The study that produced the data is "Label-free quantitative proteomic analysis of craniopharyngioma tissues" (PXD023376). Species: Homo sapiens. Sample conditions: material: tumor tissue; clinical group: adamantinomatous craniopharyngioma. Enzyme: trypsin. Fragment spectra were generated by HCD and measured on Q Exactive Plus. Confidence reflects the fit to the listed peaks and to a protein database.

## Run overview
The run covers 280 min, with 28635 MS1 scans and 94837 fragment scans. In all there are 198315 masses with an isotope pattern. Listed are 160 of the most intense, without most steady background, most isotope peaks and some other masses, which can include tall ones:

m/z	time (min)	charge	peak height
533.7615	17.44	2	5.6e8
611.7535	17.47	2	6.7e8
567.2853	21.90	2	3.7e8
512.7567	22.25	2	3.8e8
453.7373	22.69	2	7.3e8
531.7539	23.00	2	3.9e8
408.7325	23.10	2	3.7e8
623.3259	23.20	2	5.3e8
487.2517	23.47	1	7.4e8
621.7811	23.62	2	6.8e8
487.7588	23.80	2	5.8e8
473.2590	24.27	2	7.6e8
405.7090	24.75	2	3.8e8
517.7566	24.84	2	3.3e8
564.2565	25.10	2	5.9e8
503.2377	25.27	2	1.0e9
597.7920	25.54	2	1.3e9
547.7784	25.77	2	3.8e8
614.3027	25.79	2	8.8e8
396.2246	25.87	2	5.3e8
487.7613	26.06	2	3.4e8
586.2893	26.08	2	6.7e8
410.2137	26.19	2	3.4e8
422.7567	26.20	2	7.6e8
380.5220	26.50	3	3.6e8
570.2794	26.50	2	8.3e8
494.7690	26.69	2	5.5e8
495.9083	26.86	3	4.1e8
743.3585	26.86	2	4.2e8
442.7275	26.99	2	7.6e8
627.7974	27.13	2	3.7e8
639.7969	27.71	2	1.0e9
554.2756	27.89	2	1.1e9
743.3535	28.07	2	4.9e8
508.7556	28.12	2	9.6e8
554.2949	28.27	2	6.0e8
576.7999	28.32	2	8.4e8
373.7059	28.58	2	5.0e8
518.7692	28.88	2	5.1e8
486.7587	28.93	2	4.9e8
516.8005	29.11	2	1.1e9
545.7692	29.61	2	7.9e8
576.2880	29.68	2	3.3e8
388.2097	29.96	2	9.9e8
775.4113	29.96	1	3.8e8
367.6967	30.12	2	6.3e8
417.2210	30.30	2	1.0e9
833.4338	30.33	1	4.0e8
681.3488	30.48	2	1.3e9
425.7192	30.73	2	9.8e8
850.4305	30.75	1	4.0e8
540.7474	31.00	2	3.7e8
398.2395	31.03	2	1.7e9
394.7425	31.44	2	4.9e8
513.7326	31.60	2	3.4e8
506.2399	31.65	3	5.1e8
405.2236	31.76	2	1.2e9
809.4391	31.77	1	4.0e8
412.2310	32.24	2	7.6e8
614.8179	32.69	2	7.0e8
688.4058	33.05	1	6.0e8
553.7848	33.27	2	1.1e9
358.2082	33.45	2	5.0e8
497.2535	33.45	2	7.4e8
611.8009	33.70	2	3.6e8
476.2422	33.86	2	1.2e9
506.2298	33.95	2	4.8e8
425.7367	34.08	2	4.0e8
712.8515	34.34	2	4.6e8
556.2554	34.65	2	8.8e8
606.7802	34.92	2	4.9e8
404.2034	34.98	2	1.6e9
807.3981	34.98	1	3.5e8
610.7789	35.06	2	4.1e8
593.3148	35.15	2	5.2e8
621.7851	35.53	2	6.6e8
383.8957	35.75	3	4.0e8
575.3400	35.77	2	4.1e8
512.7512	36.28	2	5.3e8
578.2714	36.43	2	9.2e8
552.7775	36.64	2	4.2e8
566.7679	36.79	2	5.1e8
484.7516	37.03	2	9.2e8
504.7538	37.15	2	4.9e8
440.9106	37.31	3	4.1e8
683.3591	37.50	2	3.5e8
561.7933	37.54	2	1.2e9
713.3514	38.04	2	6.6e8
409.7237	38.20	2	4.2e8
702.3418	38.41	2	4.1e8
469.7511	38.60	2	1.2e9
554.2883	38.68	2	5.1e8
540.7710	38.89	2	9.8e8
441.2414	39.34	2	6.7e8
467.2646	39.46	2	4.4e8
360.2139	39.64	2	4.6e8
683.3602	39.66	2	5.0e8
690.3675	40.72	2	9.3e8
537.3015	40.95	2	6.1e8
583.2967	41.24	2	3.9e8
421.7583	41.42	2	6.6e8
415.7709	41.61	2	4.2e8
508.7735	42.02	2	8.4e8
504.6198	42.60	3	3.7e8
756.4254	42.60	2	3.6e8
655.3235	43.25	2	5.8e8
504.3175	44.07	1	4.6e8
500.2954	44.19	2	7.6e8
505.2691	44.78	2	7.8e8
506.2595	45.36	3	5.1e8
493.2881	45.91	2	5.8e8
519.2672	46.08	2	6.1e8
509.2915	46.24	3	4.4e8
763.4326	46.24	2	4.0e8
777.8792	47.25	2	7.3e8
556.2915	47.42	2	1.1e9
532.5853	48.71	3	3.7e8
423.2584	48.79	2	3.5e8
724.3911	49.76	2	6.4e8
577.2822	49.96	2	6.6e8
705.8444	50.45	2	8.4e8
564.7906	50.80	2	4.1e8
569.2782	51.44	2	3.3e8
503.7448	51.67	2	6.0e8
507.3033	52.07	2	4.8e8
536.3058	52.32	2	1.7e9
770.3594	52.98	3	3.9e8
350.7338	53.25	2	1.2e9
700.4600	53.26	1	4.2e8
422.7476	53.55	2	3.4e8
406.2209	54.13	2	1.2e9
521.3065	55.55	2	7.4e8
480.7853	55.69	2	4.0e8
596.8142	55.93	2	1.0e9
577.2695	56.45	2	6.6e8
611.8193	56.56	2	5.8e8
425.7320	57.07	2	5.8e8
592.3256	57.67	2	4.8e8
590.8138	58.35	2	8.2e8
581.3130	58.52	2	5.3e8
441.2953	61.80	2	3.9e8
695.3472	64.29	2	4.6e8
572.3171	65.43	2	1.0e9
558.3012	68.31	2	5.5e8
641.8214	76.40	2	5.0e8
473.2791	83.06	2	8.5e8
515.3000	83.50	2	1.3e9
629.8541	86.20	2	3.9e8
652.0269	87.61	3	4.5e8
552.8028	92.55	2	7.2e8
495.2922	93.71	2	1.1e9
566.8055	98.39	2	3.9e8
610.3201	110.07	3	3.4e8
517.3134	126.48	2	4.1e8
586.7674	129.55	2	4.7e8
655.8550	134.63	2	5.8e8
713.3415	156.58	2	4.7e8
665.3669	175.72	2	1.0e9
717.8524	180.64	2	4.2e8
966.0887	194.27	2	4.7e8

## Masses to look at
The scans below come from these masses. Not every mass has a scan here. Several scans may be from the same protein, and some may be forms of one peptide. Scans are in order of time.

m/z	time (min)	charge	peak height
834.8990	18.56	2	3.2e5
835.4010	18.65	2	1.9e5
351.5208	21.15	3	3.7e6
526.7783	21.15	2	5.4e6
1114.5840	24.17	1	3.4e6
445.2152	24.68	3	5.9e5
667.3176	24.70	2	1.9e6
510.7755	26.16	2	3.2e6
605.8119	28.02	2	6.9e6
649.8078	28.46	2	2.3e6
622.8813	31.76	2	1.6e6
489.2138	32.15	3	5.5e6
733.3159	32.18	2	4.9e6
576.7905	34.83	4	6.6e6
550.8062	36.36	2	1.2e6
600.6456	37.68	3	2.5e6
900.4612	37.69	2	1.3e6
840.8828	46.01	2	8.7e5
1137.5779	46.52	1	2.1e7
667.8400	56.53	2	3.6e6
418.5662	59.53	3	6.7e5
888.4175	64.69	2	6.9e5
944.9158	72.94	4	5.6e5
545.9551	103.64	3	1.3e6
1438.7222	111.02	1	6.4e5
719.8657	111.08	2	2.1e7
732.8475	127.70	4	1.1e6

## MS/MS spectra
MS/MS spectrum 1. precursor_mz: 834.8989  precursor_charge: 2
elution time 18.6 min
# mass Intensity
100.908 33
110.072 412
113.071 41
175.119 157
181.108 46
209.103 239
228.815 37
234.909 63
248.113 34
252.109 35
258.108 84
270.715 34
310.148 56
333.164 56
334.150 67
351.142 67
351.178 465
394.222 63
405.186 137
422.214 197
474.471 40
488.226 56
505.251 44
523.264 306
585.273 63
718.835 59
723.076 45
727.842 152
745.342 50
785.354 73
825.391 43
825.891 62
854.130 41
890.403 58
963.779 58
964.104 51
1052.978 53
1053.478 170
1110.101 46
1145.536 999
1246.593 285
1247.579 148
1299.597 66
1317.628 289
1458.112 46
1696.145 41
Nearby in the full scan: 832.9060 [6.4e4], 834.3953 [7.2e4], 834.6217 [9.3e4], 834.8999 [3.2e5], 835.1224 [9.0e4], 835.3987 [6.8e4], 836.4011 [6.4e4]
Peaks accounted for: 175.119 = y_1, 585.273 = y_5, 890.403 = y_8, 1145.536 = y_11, 1246.593 = y_12, 1317.628 = y_13, 727.842 = y_14++, 351.178 = b_3, 422.214 = b_4, 523.264 = b_5, 1299.597 = y_13-H2O, 718.835 = y_14-H2O++, 333.164 = b_3-H2O, 334.150 = b_3-NH3, 405.186 = b_4-NH3, 505.251 = b_5-H2O, 394.222 = a_4, 825.391 = prec-H2O++, 825.891 = prec-NH3++, 181.108 = int HA-CO, 209.103 = int HA, 252.109 = int NH, 110.072 = H immonium
First choice: VNHATPSAAYAHSADR via the M+1 peak, fairly high, 90%
Protein: Alkaline phosphatase, tissue-nonspecific isozyme (ALPL, P05186)

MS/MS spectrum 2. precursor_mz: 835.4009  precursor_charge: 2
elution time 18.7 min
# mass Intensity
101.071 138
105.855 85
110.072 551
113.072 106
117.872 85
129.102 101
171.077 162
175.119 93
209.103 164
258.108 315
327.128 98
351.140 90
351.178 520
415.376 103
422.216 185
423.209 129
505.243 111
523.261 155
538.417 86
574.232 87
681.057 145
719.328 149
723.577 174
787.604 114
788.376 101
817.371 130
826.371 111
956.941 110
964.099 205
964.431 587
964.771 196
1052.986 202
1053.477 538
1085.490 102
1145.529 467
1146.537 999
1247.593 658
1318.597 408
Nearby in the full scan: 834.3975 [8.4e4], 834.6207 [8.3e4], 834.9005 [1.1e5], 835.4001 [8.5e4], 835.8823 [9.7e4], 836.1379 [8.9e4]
Peaks accounted for: 175.119 = y_1, 1145.529 = y_11, 351.178 = b_3, 422.216 = b_4, 523.261 = b_5, 719.328 = y_14-NH3++, 505.243 = b_5-H2O, 110.072 = H immonium, 1146.537 = y_11 13C
First choice: VNHATPSAAYAHSADR via the M+2 peak, medium, 70%
Protein: Alkaline phosphatase, tissue-nonspecific isozyme (ALPL, P05186), if the peptide is right

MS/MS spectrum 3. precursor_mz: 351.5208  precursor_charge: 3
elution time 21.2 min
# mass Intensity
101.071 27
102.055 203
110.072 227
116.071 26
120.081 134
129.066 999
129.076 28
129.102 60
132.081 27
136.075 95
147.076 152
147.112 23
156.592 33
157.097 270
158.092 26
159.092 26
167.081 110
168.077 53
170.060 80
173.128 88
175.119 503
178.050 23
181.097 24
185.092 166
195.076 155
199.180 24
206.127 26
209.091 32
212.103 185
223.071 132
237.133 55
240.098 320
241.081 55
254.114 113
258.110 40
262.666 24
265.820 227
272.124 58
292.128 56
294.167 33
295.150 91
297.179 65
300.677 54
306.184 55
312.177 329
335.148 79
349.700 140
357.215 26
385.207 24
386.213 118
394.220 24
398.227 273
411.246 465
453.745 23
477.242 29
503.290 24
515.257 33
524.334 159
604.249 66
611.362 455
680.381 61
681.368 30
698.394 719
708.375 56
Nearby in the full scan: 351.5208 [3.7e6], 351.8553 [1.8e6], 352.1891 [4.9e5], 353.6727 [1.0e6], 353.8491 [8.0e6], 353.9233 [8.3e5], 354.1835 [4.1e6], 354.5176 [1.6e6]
Peaks accounted for: 175.119 = y_1, 312.177 = y_2, 156.592 = y_2++, 411.246 = y_3, 206.127 = y_3++, 524.334 = y_4, 262.666 = y_4++, 611.362 = y_5, 306.184 = y_5++, 698.394 = y_6, 349.700 = y_6++, 398.227 = y_7++, 265.820 = y_7+++, 258.110 = b_2, 158.092 = y_1-NH3, 294.167 = y_2-H2O, 295.150 = y_2-NH3, 394.220 = y_3-NH3, 297.179 = y_5-H2O++, 680.381 = y_6-H2O, 681.368 = y_6-NH3, 453.745 = y_8-NH3++, 240.098 = b_2-H2O, 241.081 = b_2-NH3, 102.055 = a_1, 157.097 = int PS-CO, 167.081 = int PS-H2O, 185.092 = int PS, 237.133 = int VH, 254.114 = int PSS-H2O, 272.124 = int PSS, 385.207 = int PSSI, 101.071 = Q immonium, 110.072 = H immonium
First choice: EQPSSIVHR, high, 99%
Protein: EGF-containing fibulin-like extracellular matrix protein 2 (EFEMP2, O95967)

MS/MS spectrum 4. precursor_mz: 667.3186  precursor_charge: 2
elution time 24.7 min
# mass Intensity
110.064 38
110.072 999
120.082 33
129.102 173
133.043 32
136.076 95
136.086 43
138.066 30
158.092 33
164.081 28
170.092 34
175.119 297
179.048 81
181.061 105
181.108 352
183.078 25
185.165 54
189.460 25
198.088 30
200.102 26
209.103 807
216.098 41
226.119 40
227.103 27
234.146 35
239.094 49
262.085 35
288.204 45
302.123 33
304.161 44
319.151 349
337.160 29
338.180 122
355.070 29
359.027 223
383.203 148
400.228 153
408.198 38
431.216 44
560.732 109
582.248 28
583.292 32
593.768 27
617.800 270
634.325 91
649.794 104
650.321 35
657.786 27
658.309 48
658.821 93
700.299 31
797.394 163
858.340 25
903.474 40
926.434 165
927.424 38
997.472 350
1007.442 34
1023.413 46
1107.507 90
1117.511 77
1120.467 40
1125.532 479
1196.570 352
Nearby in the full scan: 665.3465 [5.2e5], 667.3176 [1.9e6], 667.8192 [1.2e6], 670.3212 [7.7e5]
Peaks accounted for: 175.119 = y_1, 400.228 = y_4, 634.325 = y_6, 797.394 = y_7, 926.434 = y_8, 997.472 = y_9, 1125.532 = y_10, 1196.570 = y_11, 209.103 = b_2, 337.160 = b_3, 408.198 = b_4, 700.299 = b_6, 158.092 = y_1-NH3, 383.203 = y_4-NH3, 319.151 = b_3-H2O, 181.108 = a_2, 658.309 = prec-H2O++, 200.102 = int AQ, 226.119 = int PGA, 110.072 = H immonium, 136.076 = Y immonium
First choice: HAQAQ(deam)YAYPGAR, high, 99%
Protein: Nidogen-2 (NID2, Q14112)

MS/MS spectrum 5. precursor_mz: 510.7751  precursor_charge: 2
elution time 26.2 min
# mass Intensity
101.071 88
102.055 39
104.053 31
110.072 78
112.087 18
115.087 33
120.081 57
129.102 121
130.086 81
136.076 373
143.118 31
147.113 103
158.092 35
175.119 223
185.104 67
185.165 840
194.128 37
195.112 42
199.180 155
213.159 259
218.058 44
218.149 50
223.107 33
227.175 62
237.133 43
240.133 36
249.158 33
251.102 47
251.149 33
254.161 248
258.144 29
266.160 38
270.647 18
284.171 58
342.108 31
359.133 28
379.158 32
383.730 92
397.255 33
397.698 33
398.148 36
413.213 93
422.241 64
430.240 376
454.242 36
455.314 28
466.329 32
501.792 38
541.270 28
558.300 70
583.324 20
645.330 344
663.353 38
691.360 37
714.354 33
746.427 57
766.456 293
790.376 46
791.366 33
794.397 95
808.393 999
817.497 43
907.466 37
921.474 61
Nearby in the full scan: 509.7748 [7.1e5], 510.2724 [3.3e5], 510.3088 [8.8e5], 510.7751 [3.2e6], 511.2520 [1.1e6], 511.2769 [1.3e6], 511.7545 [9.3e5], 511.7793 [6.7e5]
Peaks accounted for: 175.119 = y_1, 430.240 = y_4, 558.300 = y_5, 645.330 = y_6, 808.393 = y_7, 921.474 = y_8, 213.159 = b_2, 158.092 = y_1-NH3, 413.213 = y_4-NH3, 541.270 = y_5-NH3, 270.647 = y_5-H2O++, 790.376 = y_7-H2O, 791.366 = y_7-NH3, 185.165 = a_2, 223.107 = int YS-CO, 251.102 = int YS, 379.158 = int YSQ, 101.071 = Q immonium, 112.087 = R-NH3 immonium, 136.076 = Y immonium
First choice: VIYSQPSAR, high, 99%
Protein: Junctional adhesion molecule A (F11R, Q9Y624)

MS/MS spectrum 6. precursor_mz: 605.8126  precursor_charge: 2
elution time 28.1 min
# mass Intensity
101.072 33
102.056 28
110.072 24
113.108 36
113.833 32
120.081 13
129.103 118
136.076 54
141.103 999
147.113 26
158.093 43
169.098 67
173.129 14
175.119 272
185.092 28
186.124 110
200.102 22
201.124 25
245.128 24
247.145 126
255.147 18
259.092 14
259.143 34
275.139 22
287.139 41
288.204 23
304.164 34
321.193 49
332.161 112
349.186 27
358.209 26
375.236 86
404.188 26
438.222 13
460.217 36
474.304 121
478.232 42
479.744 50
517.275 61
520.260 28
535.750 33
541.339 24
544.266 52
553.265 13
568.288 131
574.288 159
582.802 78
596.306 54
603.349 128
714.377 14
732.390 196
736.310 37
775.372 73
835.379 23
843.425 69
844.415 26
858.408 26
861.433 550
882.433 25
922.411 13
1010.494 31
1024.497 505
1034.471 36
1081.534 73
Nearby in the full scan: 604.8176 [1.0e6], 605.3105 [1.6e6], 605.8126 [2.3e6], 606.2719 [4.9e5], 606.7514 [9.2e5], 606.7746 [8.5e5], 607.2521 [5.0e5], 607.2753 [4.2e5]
Peaks accounted for: nothing assigned
First choice: none found

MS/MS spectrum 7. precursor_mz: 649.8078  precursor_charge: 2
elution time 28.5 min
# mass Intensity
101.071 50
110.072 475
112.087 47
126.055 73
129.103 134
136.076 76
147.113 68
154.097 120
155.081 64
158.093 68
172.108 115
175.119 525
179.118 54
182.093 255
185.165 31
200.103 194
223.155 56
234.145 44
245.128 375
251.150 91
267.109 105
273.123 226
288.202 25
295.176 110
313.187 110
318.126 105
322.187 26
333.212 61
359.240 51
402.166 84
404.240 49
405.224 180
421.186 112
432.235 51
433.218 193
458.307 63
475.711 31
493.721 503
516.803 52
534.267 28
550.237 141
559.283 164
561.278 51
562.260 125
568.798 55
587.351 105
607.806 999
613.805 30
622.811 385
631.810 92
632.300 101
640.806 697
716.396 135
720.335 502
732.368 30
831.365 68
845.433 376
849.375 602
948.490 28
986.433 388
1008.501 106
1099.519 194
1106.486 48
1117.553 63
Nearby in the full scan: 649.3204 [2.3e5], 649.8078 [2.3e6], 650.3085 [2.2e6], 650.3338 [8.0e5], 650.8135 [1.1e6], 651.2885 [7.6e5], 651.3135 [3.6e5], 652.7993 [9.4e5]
Peaks accounted for: 175.119 = y_1, 421.186 = y_3, 720.335 = y_6, 849.375 = y_7, 986.433 = y_8, 493.721 = y_8++, 1099.519 = y_9, 200.103 = b_2, 313.187 = b_3, 158.093 = y_1-NH3, 273.123 = y_2-NH3, 831.365 = y_7-H2O, 182.093 = b_2-H2O, 295.176 = b_3-H2O, 432.235 = b_4-H2O, 433.218 = b_4-NH3, 561.278 = b_5-H2O, 562.260 = b_5-NH3, 732.368 = b_7-NH3, 1106.486 = b_10-H2O, 101.071 = a_1, 172.108 = a_2, 640.806 = prec-H2O++, 223.155 = int LH-CO, 251.150 = int LH, 267.109 = int HE, 322.187 = int ALH, 110.072 = H immonium, 112.087 = R-NH3 immonium
First choice: QALHEAVEMDR, fairly high, 90%
Protein: Alkaline phosphatase, tissue-nonspecific isozyme (ALPL, P05186)

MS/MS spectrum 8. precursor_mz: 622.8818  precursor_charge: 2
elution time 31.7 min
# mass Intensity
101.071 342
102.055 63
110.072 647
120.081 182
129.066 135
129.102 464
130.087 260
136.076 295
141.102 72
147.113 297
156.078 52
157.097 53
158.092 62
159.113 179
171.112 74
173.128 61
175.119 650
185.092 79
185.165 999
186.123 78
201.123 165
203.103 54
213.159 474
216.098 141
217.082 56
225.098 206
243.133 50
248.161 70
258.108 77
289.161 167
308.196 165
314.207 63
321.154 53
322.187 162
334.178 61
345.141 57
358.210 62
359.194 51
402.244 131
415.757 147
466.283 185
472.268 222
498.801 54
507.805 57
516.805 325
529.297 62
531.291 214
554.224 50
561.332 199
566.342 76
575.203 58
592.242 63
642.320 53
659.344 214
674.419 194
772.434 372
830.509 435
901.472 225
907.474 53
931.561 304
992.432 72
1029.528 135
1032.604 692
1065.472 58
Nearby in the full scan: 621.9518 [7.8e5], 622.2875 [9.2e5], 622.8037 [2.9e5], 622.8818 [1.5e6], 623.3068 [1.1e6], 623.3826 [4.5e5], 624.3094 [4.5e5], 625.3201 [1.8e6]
Peaks accounted for: 147.113 = y_1, 248.161 = y_2, 561.332 = y_4, 674.419 = y_5, 830.509 = y_7, 415.757 = y_7++, 931.561 = y_8, 466.283 = y_8++, 1032.604 = y_9, 516.805 = y_9++, 566.342 = y_10++, 213.159 = b_2, 314.207 = b_3, 129.102 = y_1-H2O, 130.087 = y_1-NH3, 358.210 = y_3-H2O, 359.194 = y_3-NH3, 507.805 = y_9-H2O++, 185.165 = a_2, 157.097 = int GV, 173.128 = int VT-CO, 185.092 = int TT-H2O, 201.123 = int VT, 203.103 = int TT, 101.071 = Q immonium
First choice: LVTTGVLK(cam)QTK, medium, 75%
Protein: Histone H1.0 (H1-0, P07305), if the peptide is right

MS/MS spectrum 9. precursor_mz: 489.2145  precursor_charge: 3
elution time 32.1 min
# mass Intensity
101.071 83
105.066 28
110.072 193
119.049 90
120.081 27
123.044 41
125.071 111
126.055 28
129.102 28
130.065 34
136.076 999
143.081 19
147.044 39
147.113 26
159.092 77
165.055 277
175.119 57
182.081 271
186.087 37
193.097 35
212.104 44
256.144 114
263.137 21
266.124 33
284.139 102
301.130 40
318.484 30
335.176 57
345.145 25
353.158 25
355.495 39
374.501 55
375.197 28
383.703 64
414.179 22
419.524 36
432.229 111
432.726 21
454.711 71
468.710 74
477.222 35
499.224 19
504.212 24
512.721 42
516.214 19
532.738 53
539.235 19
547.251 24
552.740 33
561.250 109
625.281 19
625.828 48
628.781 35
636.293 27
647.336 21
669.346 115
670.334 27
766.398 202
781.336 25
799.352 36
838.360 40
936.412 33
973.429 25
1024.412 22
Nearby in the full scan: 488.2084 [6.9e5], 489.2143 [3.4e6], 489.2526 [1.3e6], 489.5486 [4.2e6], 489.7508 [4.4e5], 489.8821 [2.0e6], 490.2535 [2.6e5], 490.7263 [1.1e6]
Peaks accounted for: 182.081 = y_1, 345.145 = y_2, 284.139 = b_2, 636.293 = b_5, 799.352 = b_6, 936.412 = b_7, 468.710 = b_7++, 532.738 = b_8++, 561.250 = b_9++, 353.158 = b_3-H2O, 781.336 = b_6-H2O, 552.740 = b_9-NH3++, 256.144 = a_2, 186.087 = int QG, 266.124 = int QH, 301.130 = int HY, 539.235 = int WSQH, 101.071 = Q immonium, 110.072 = H immonium, 136.076 = Y immonium, 159.092 = W immonium
First choice: PWSQHYHQGYY, high, 99%
Protein: Heterogeneous nuclear ribonucleoprotein U (HNRNPU, Q00839)

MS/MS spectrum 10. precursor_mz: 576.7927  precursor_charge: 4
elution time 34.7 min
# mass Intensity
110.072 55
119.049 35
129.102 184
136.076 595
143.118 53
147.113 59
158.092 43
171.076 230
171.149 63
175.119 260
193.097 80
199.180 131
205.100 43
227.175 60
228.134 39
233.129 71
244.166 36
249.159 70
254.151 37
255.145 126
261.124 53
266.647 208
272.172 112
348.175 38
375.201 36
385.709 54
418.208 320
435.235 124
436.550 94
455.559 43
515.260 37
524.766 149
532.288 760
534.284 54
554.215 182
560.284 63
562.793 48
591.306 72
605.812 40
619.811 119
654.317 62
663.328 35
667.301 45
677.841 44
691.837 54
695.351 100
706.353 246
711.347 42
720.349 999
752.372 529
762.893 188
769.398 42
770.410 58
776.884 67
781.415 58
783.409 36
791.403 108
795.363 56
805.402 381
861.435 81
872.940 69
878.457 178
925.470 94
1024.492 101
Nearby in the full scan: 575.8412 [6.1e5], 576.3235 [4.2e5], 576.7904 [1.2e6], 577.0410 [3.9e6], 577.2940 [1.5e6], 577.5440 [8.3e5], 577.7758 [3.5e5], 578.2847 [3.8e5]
Peaks accounted for: 147.113 = y_1, 663.328 = y_12++, 691.837 = y_13++, 720.349 = y_14++, 776.884 = b_16++, 129.102 = y_1-H2O, 654.317 = y_12-H2O++, 711.347 = y_14-H2O++, 171.076 = b_2-H2O, 228.134 = int VGA, 136.076 = Y immonium
First choice: STVGALYAVGGMDAMKGTTTIEK via the M+3 peak, medium, 80%
Protein: Kelch-like protein 4 (KLHL4, Q9C0H6), if the peptide is right

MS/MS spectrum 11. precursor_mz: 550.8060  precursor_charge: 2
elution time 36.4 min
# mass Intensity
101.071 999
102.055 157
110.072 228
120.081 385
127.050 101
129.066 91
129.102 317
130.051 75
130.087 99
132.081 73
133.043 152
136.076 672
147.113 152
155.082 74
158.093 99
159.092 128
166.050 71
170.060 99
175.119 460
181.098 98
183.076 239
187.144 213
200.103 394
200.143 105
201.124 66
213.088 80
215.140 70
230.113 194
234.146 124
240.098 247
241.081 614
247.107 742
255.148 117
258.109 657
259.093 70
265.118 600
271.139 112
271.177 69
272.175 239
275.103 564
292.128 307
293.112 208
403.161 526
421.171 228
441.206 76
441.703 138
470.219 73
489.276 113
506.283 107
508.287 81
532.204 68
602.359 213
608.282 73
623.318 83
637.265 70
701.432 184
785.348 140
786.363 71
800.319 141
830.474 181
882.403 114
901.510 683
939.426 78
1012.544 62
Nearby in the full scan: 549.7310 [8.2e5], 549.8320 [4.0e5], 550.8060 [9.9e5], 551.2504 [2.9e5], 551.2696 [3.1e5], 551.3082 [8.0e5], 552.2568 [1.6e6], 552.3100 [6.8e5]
Peaks accounted for: 175.119 = y_1, 489.276 = y_4, 602.359 = y_5, 701.432 = y_6, 830.474 = y_7, 901.510 = y_8, 200.103 = b_2, 271.139 = b_3, 158.093 = y_1-NH3, 1012.544 = y_9-NH3, 506.283 = y_9-H2O++, 183.076 = b_2-NH3, 101.071 = Q immonium, 102.055 = E immonium
First choice: AQAEVLQSVR, high, 99%
Protein: F-BAR and double SH3 domains protein 1 (FCHSD1, Q86WN1)

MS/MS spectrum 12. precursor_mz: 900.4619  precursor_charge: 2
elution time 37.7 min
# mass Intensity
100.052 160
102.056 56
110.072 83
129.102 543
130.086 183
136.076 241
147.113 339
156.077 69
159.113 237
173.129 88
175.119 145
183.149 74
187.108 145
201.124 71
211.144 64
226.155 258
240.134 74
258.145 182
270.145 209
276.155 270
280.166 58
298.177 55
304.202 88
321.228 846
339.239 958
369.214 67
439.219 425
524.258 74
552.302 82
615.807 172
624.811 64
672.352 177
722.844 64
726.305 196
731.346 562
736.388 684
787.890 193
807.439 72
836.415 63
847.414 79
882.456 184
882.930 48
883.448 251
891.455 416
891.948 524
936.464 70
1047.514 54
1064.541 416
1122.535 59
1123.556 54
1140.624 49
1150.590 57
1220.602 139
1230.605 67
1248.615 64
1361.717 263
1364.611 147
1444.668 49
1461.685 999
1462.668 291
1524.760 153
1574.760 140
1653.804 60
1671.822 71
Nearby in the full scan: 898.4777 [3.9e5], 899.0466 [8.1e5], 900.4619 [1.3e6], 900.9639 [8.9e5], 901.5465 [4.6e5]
Peaks accounted for: 147.113 = y_1, 276.155 = y_2, 439.219 = y_3, 552.302 = y_4, 736.388 = y_6, 1122.535 = y_9, 1461.685 = y_13, 731.346 = y_13++, 1574.760 = y_14, 787.890 = y_14++, 1671.822 = y_15, 836.415 = y_15++, 226.155 = b_2, 339.239 = b_3, 807.439 = b_8, 1064.541 = b_10, 1248.615 = b_12, 624.811 = b_12++, 1361.717 = b_13, 1524.760 = b_14, 1653.804 = b_15, 129.102 = y_1-H2O, 130.086 = y_1-NH3, 258.145 = y_2-H2O, 847.414 = y_7-NH3, 1444.668 = y_13-NH3, 321.228 = b_3-H2O, 1047.514 = b_10-NH3, 524.258 = b_10-NH3++, 1230.605 = b_12-H2O, 615.807 = b_12-H2O++, 672.352 = b_13-H2O++, 891.455 = prec-H2O++, 891.948 = prec-NH3++, 173.129 = int SL-CO, 183.149 = int PL-CO, 201.124 = int SL, 211.144 = int PL, 280.166 = int PSL-H2O, 298.177 = int PSL, 102.056 = E immonium, 136.076 = Y immonium
First choice: KPLPGNAEEQPSLYEK, high, 99%
Protein: Novel acetylcholine receptor chaperone (TMEM35A, Q53FP2)

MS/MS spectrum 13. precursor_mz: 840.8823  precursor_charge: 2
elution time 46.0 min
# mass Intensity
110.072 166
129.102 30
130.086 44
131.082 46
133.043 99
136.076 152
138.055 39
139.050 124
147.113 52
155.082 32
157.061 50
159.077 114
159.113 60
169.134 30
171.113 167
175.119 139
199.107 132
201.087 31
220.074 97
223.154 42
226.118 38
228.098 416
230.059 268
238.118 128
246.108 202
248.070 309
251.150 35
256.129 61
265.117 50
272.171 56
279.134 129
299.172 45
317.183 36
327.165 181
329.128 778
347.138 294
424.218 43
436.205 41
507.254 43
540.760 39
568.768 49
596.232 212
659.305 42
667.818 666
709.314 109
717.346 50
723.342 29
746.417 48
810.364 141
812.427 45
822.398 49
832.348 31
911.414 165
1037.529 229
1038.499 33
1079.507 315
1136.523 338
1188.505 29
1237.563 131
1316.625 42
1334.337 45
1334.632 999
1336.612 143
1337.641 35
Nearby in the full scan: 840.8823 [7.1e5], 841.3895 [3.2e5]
Peaks accounted for: 147.113 = y_1, 436.205 = y_4, 596.232 = y_5, 709.314 = y_6, 810.364 = y_7, 911.414 = y_8, 1079.507 = y_10, 1136.523 = y_11, 568.768 = y_11++, 1237.563 = y_12, 1334.632 = y_13, 667.818 = y_13++, 717.346 = y_14++, 248.070 = b_2, 347.138 = b_3, 129.102 = y_1-H2O, 130.086 = y_1-NH3, 1316.625 = y_13-H2O, 659.305 = y_13-NH3++, 230.059 = b_2-H2O, 329.128 = b_3-H2O, 133.043 = a_1, 220.074 = a_2, 131.082 = int TG-CO, 155.082 = int GP, 159.077 = int TG, 171.113 = int PT-CO, 199.107 = int PT, 226.118 = int GPA, 238.118 = int PTG-H2O, 256.129 = int PTG, 327.165 = int TGPA, 424.218 = int PTGPA
First choice: C(cam)SVPTGPATTIC(cam)SSDK, high, 99%
Protein: Keratin-associated protein 3-3 (KRTAP3-3, Q9BYR6) (or a close relative)

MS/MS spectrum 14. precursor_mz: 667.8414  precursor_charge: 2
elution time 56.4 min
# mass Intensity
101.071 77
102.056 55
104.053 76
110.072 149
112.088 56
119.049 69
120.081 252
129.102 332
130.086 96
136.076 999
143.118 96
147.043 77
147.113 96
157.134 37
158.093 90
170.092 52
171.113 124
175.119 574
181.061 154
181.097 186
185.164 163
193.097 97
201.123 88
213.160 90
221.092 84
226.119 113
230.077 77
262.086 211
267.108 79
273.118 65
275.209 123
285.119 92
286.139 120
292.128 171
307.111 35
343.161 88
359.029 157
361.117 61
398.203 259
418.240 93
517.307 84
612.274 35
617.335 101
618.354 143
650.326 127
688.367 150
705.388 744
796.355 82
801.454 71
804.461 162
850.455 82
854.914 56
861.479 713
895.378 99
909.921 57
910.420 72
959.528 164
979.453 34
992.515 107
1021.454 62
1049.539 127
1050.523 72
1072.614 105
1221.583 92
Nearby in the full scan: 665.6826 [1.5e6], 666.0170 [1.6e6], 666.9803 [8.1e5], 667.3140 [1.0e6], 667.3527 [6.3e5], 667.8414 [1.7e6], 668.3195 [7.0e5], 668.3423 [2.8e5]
Peaks accounted for: 175.119 = y_1, 418.240 = y_4, 517.307 = y_5, 618.354 = y_6, 705.388 = y_7, 804.461 = y_8, 861.479 = y_9, 992.515 = y_10, 1049.539 = y_11, 1221.583 = y_13, 171.113 = b_2, 286.139 = b_3, 343.161 = b_4, 158.093 = y_1-NH3, 688.367 = y_7-NH3, 612.274 = b_7-H2O, 143.118 = a_2, 230.077 = int GDG, 361.117 = int GDGM, 104.053 = M immonium, 112.088 = R-NH3 immonium
First choice: LGDGMGVSTVTAAR, high, 99%
Protein: Alkaline phosphatase, tissue-nonspecific isozyme (ALPL, P05186) (or a close relative)

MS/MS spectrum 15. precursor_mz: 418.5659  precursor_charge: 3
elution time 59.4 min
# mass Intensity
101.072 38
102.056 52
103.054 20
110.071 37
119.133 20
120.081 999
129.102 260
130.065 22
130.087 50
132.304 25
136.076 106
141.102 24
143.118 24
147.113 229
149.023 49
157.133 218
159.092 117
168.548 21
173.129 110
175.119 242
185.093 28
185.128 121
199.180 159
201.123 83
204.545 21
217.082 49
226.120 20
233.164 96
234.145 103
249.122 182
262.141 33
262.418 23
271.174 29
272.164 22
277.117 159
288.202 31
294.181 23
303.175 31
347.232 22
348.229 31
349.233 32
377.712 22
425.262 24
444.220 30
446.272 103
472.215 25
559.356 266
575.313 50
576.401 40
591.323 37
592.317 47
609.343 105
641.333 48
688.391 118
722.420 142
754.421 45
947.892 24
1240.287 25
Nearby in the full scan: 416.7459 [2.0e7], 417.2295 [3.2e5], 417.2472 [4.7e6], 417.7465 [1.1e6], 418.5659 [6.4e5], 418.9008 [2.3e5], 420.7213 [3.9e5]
Peaks accounted for: 175.119 = y_1, 288.202 = y_2, 425.262 = y_3, 641.333 = y_5, 754.421 = y_6, 377.712 = y_6++, 185.128 = b_2, 271.174 = y_2-NH3, 157.133 = a_2, 102.056 = E immonium, 110.071 = H immonium
First choice: ALVSELSEHLR, high, 99%
Protein: F-BAR and double SH3 domains protein 1 (FCHSD1, Q86WN1)

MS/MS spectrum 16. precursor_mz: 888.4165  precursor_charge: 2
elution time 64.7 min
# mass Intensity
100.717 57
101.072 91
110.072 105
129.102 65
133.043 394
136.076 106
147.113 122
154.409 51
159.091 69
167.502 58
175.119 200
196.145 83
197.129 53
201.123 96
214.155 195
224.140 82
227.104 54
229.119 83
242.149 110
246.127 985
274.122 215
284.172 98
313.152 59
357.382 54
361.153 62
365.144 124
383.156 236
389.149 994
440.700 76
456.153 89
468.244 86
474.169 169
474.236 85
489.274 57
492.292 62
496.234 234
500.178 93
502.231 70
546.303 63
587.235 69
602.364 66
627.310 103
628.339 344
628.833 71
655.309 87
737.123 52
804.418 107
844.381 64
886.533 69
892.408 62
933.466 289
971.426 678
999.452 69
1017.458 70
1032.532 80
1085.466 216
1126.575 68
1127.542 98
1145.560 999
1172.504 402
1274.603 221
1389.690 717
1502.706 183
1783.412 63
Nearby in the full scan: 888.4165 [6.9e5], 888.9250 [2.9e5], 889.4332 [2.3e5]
Peaks accounted for: 147.113 = y_1, 284.172 = y_2, 546.303 = y_4, 933.466 = y_8, 1145.560 = y_10, 1274.603 = y_11, 1502.706 = y_13, 274.122 = b_2, 389.149 = b_3, 502.231 = b_4, 129.102 = y_1-H2O, 1127.542 = y_10-H2O, 133.043 = a_1, 246.127 = a_2, 361.153 = a_3, 474.236 = a_4, 201.123 = int ID-CO, 227.104 = int EP, 229.119 = int ID, 110.072 = H immonium, 136.076 = Y immonium
First choice: C(cam)IDLEPDNATTYVHK, high, 99%
Protein: Mitochondrial import receptor subunit TOM70 (TOMM70, O94826)

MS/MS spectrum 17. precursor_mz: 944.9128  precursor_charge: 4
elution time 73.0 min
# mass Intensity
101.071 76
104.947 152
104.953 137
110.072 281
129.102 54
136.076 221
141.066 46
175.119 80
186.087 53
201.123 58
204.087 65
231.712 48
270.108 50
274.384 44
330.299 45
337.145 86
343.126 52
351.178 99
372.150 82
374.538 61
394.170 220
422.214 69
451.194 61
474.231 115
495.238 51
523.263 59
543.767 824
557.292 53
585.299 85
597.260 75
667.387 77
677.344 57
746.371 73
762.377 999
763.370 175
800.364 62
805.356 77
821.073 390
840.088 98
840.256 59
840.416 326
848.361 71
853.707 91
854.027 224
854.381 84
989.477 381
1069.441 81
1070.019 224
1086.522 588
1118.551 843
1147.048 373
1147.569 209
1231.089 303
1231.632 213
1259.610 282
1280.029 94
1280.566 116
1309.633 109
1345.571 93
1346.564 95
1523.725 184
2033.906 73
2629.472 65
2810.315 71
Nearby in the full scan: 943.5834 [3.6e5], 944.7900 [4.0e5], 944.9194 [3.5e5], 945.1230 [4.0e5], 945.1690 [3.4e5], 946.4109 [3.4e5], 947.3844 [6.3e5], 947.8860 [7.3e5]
Peaks accounted for: 763.370 = y_7, 989.477 = y_9, 495.238 = y_9++, 1086.522 = y_10, 543.767 = y_10++, 351.178 = b_3, 422.214 = b_4, 523.263 = b_5, 1280.029 = b_23++, 853.707 = b_23+++, 1345.571 = b_24++, 129.102 = y_1-H2O, 101.071 = Q immonium, 110.072 = H immonium, 136.076 = Y immonium
First choice: VNHATPSAAYAHSADRDWYSDNEMPPEALSQGC(cam)K via the M+1 peak, low, 50%; or VNHATPSAAYAHSADRDWYSDN(deam)EMPPEALSQGC(cam)K, very low, 10%
The extra dalton could be deamidation or an isotope peak.
Protein: Alkaline phosphatase, tissue-nonspecific isozyme (ALPL, P05186), if the peptide is right

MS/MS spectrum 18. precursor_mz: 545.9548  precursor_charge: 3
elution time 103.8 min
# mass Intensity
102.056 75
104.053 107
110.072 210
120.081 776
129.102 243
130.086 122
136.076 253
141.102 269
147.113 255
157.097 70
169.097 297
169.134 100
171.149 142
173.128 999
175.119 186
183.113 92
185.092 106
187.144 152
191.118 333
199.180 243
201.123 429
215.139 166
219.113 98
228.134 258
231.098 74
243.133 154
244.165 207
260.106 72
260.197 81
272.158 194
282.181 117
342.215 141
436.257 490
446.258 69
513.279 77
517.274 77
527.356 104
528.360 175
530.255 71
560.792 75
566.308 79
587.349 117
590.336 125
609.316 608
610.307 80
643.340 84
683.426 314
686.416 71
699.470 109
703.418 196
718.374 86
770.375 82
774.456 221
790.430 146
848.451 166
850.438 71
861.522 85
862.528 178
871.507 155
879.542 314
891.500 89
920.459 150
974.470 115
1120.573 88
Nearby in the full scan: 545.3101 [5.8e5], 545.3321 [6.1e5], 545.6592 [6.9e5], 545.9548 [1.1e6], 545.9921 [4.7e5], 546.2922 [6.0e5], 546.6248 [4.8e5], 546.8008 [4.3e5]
Peaks accounted for: 147.113 = y_1, 244.165 = y_2, 920.459 = y_9, 517.274 = y_10++, 1120.573 = y_11, 560.792 = y_11++, 609.316 = y_12++, 718.374 = y_14++, 201.123 = b_2, 272.158 = b_3, 129.102 = y_1-H2O, 130.086 = y_1-NH3, 183.113 = b_2-H2O, 173.128 = a_2, 120.081 = F immonium
First choice: SIAFPSIGSGRN(deam)GFPK, fairly high, 90%
Protein: Core histone macro-H2A.1 (MACROH2A1, O75367)

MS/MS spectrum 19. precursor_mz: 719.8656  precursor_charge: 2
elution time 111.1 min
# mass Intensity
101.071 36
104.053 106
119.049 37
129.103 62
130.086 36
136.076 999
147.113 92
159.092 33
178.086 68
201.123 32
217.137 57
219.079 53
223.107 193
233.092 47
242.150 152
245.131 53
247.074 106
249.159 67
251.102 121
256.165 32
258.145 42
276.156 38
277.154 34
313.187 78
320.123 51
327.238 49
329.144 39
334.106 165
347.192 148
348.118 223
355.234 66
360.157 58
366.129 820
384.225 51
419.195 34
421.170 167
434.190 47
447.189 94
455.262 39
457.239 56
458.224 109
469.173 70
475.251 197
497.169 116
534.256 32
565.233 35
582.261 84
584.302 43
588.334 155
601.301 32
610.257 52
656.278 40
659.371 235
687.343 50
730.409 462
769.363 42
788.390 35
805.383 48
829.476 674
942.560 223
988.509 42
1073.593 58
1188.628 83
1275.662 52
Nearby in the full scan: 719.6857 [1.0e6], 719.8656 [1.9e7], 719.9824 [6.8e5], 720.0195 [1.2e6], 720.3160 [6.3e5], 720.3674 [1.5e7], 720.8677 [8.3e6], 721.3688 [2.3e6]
Peaks accounted for: 147.113 = y_1, 276.156 = y_2, 347.192 = y_3, 475.251 = y_4, 588.334 = y_5, 659.371 = y_6, 730.409 = y_7, 829.476 = y_8, 942.560 = y_9, 1073.593 = y_10, 1188.628 = y_11, 1275.662 = y_12, 251.102 = b_2, 366.129 = b_3, 497.169 = b_4, 610.257 = b_5, 129.103 = y_1-H2O, 130.086 = y_1-NH3, 258.145 = y_2-H2O, 457.239 = y_4-H2O, 458.224 = y_4-NH3, 233.092 = b_2-H2O, 348.118 = b_3-H2O, 223.107 = a_2, 469.173 = a_4, 582.261 = a_5, 217.137 = int MI-CO, 219.079 = int DM-CO, 242.150 = int IQ, 245.131 = int MI, 247.074 = int DM, 256.165 = int AAI, 313.187 = int AIQ, 329.144 = int QAE, 334.106 = int SDM, 355.234 = int IVAA, 360.157 = int DMI, 384.225 = int AAIQ, 447.189 = int SDMI, 101.071 = Q immonium, 104.053 = M immonium, 136.076 = Y immonium
First choice: YSDMIVAAIQAEK, high, 99%
Protein: Histone H1.0 (H1-0, P07305)

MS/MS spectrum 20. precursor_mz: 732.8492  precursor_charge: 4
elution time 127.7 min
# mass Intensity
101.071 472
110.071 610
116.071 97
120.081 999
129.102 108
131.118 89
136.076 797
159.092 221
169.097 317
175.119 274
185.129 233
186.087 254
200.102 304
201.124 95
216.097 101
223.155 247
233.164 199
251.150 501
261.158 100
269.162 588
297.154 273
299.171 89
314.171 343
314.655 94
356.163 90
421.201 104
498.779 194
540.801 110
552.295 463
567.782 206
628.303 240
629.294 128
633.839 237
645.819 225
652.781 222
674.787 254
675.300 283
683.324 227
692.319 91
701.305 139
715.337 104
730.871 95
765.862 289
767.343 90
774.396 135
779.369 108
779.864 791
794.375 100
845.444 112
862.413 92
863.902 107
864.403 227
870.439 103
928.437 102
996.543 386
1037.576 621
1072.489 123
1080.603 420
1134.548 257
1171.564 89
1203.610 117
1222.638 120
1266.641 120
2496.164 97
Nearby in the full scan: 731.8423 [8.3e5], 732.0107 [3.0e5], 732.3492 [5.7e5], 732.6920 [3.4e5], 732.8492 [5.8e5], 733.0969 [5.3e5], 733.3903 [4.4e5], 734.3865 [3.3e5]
Peaks accounted for: 269.162 = y_2, 552.295 = y_4, 683.324 = y_5, 1072.489 = y_8, 251.150 = b_2, 674.787 = b_11++, 779.864 = b_13++, 863.902 = b_15++, 794.375 = y_6-NH3, 223.155 = a_2, 297.154 = int PAQ, 101.071 = Q immonium, 110.071 = H immonium, 120.081 = F immonium, 159.092 = W immonium, 864.403 = b_15++ 13C
First choice: HLHNFEATHC(cam)TPLPAQNFQMPWHL via the M+2 peak, fairly high, 90%
Protein: Phosphatidylserine lipase ABHD16A (ABHD16A, O95870)

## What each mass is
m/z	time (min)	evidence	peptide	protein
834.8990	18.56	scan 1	VNHATPSAAYAHSADR via the M+1 peak	ALPL
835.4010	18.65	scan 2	VNHATPSAAYAHSADR via the M+2 peak (uncertain)	ALPL, if the peptide is right
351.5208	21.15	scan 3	EQPSSIVHR	EFEMP2
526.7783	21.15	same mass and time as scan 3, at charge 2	EQPSSIVHR	EFEMP2
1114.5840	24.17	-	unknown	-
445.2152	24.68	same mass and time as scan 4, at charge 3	HAQAQ(deam)YAYPGAR	NID2
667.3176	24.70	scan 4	HAQAQ(deam)YAYPGAR	NID2
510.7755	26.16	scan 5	VIYSQPSAR	F11R
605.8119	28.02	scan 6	unknown	-
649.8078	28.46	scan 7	QALHEAVEMDR	ALPL
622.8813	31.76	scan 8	LVTTGVLK(cam)QTK (uncertain)	H1-0, if the peptide is right
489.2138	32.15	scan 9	PWSQHYHQGYY	HNRNPU
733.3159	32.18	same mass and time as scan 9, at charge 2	PWSQHYHQGYY	HNRNPU
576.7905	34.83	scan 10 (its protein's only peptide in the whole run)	STVGALYAVGGMDAMKGTTTIEK via the M+3 peak (uncertain)	KLHL4, if the peptide is right (rests on one peptide)
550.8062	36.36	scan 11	AQAEVLQSVR	FCHSD1
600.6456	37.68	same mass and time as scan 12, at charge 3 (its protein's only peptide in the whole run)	KPLPGNAEEQPSLYEK	TMEM35A (rests on one peptide)
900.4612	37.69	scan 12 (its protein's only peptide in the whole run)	KPLPGNAEEQPSLYEK	TMEM35A (rests on one peptide)
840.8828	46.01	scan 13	C(cam)SVPTGPATTIC(cam)SSDK	KRTAP3-3 (or a close relative)
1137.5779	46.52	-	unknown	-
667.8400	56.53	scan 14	LGDGMGVSTVTAAR	ALPL (or a close relative)
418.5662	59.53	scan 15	ALVSELSEHLR	FCHSD1
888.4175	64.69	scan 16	C(cam)IDLEPDNATTYVHK	TOMM70
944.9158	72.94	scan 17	VNHATPSAAYAHSADRDWYSDNEMPPEALSQGC(cam)K via the M+1 peak (only a guess)	ALPL, if the peptide is right
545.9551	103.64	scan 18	SIAFPSIGSGRN(deam)GFPK	MACROH2A1
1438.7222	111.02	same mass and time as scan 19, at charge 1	YSDMIVAAIQAEK	H1-0
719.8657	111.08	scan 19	YSDMIVAAIQAEK	H1-0
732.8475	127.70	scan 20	HLHNFEATHC(cam)TPLPAQNFQMPWHL via the M+2 peak	ABHD16A

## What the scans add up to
- Scans 1, 7 and 14: 3 peptides of Alkaline phosphatase, tissue-nonspecific isozyme (ALPL, P05186). These scans cover residues 58-71, 169-184 and 347-357 of its 524 residues. 1 of the peptides could also come from a close relative. Scans 2 and 17 may belong here too.
- Scans 11 and 15: 2 peptides of F-BAR and double SH3 domains protein 1 (FCHSD1, Q86WN1). These scans cover residues 133-142 and 236-246 of its 690 residues.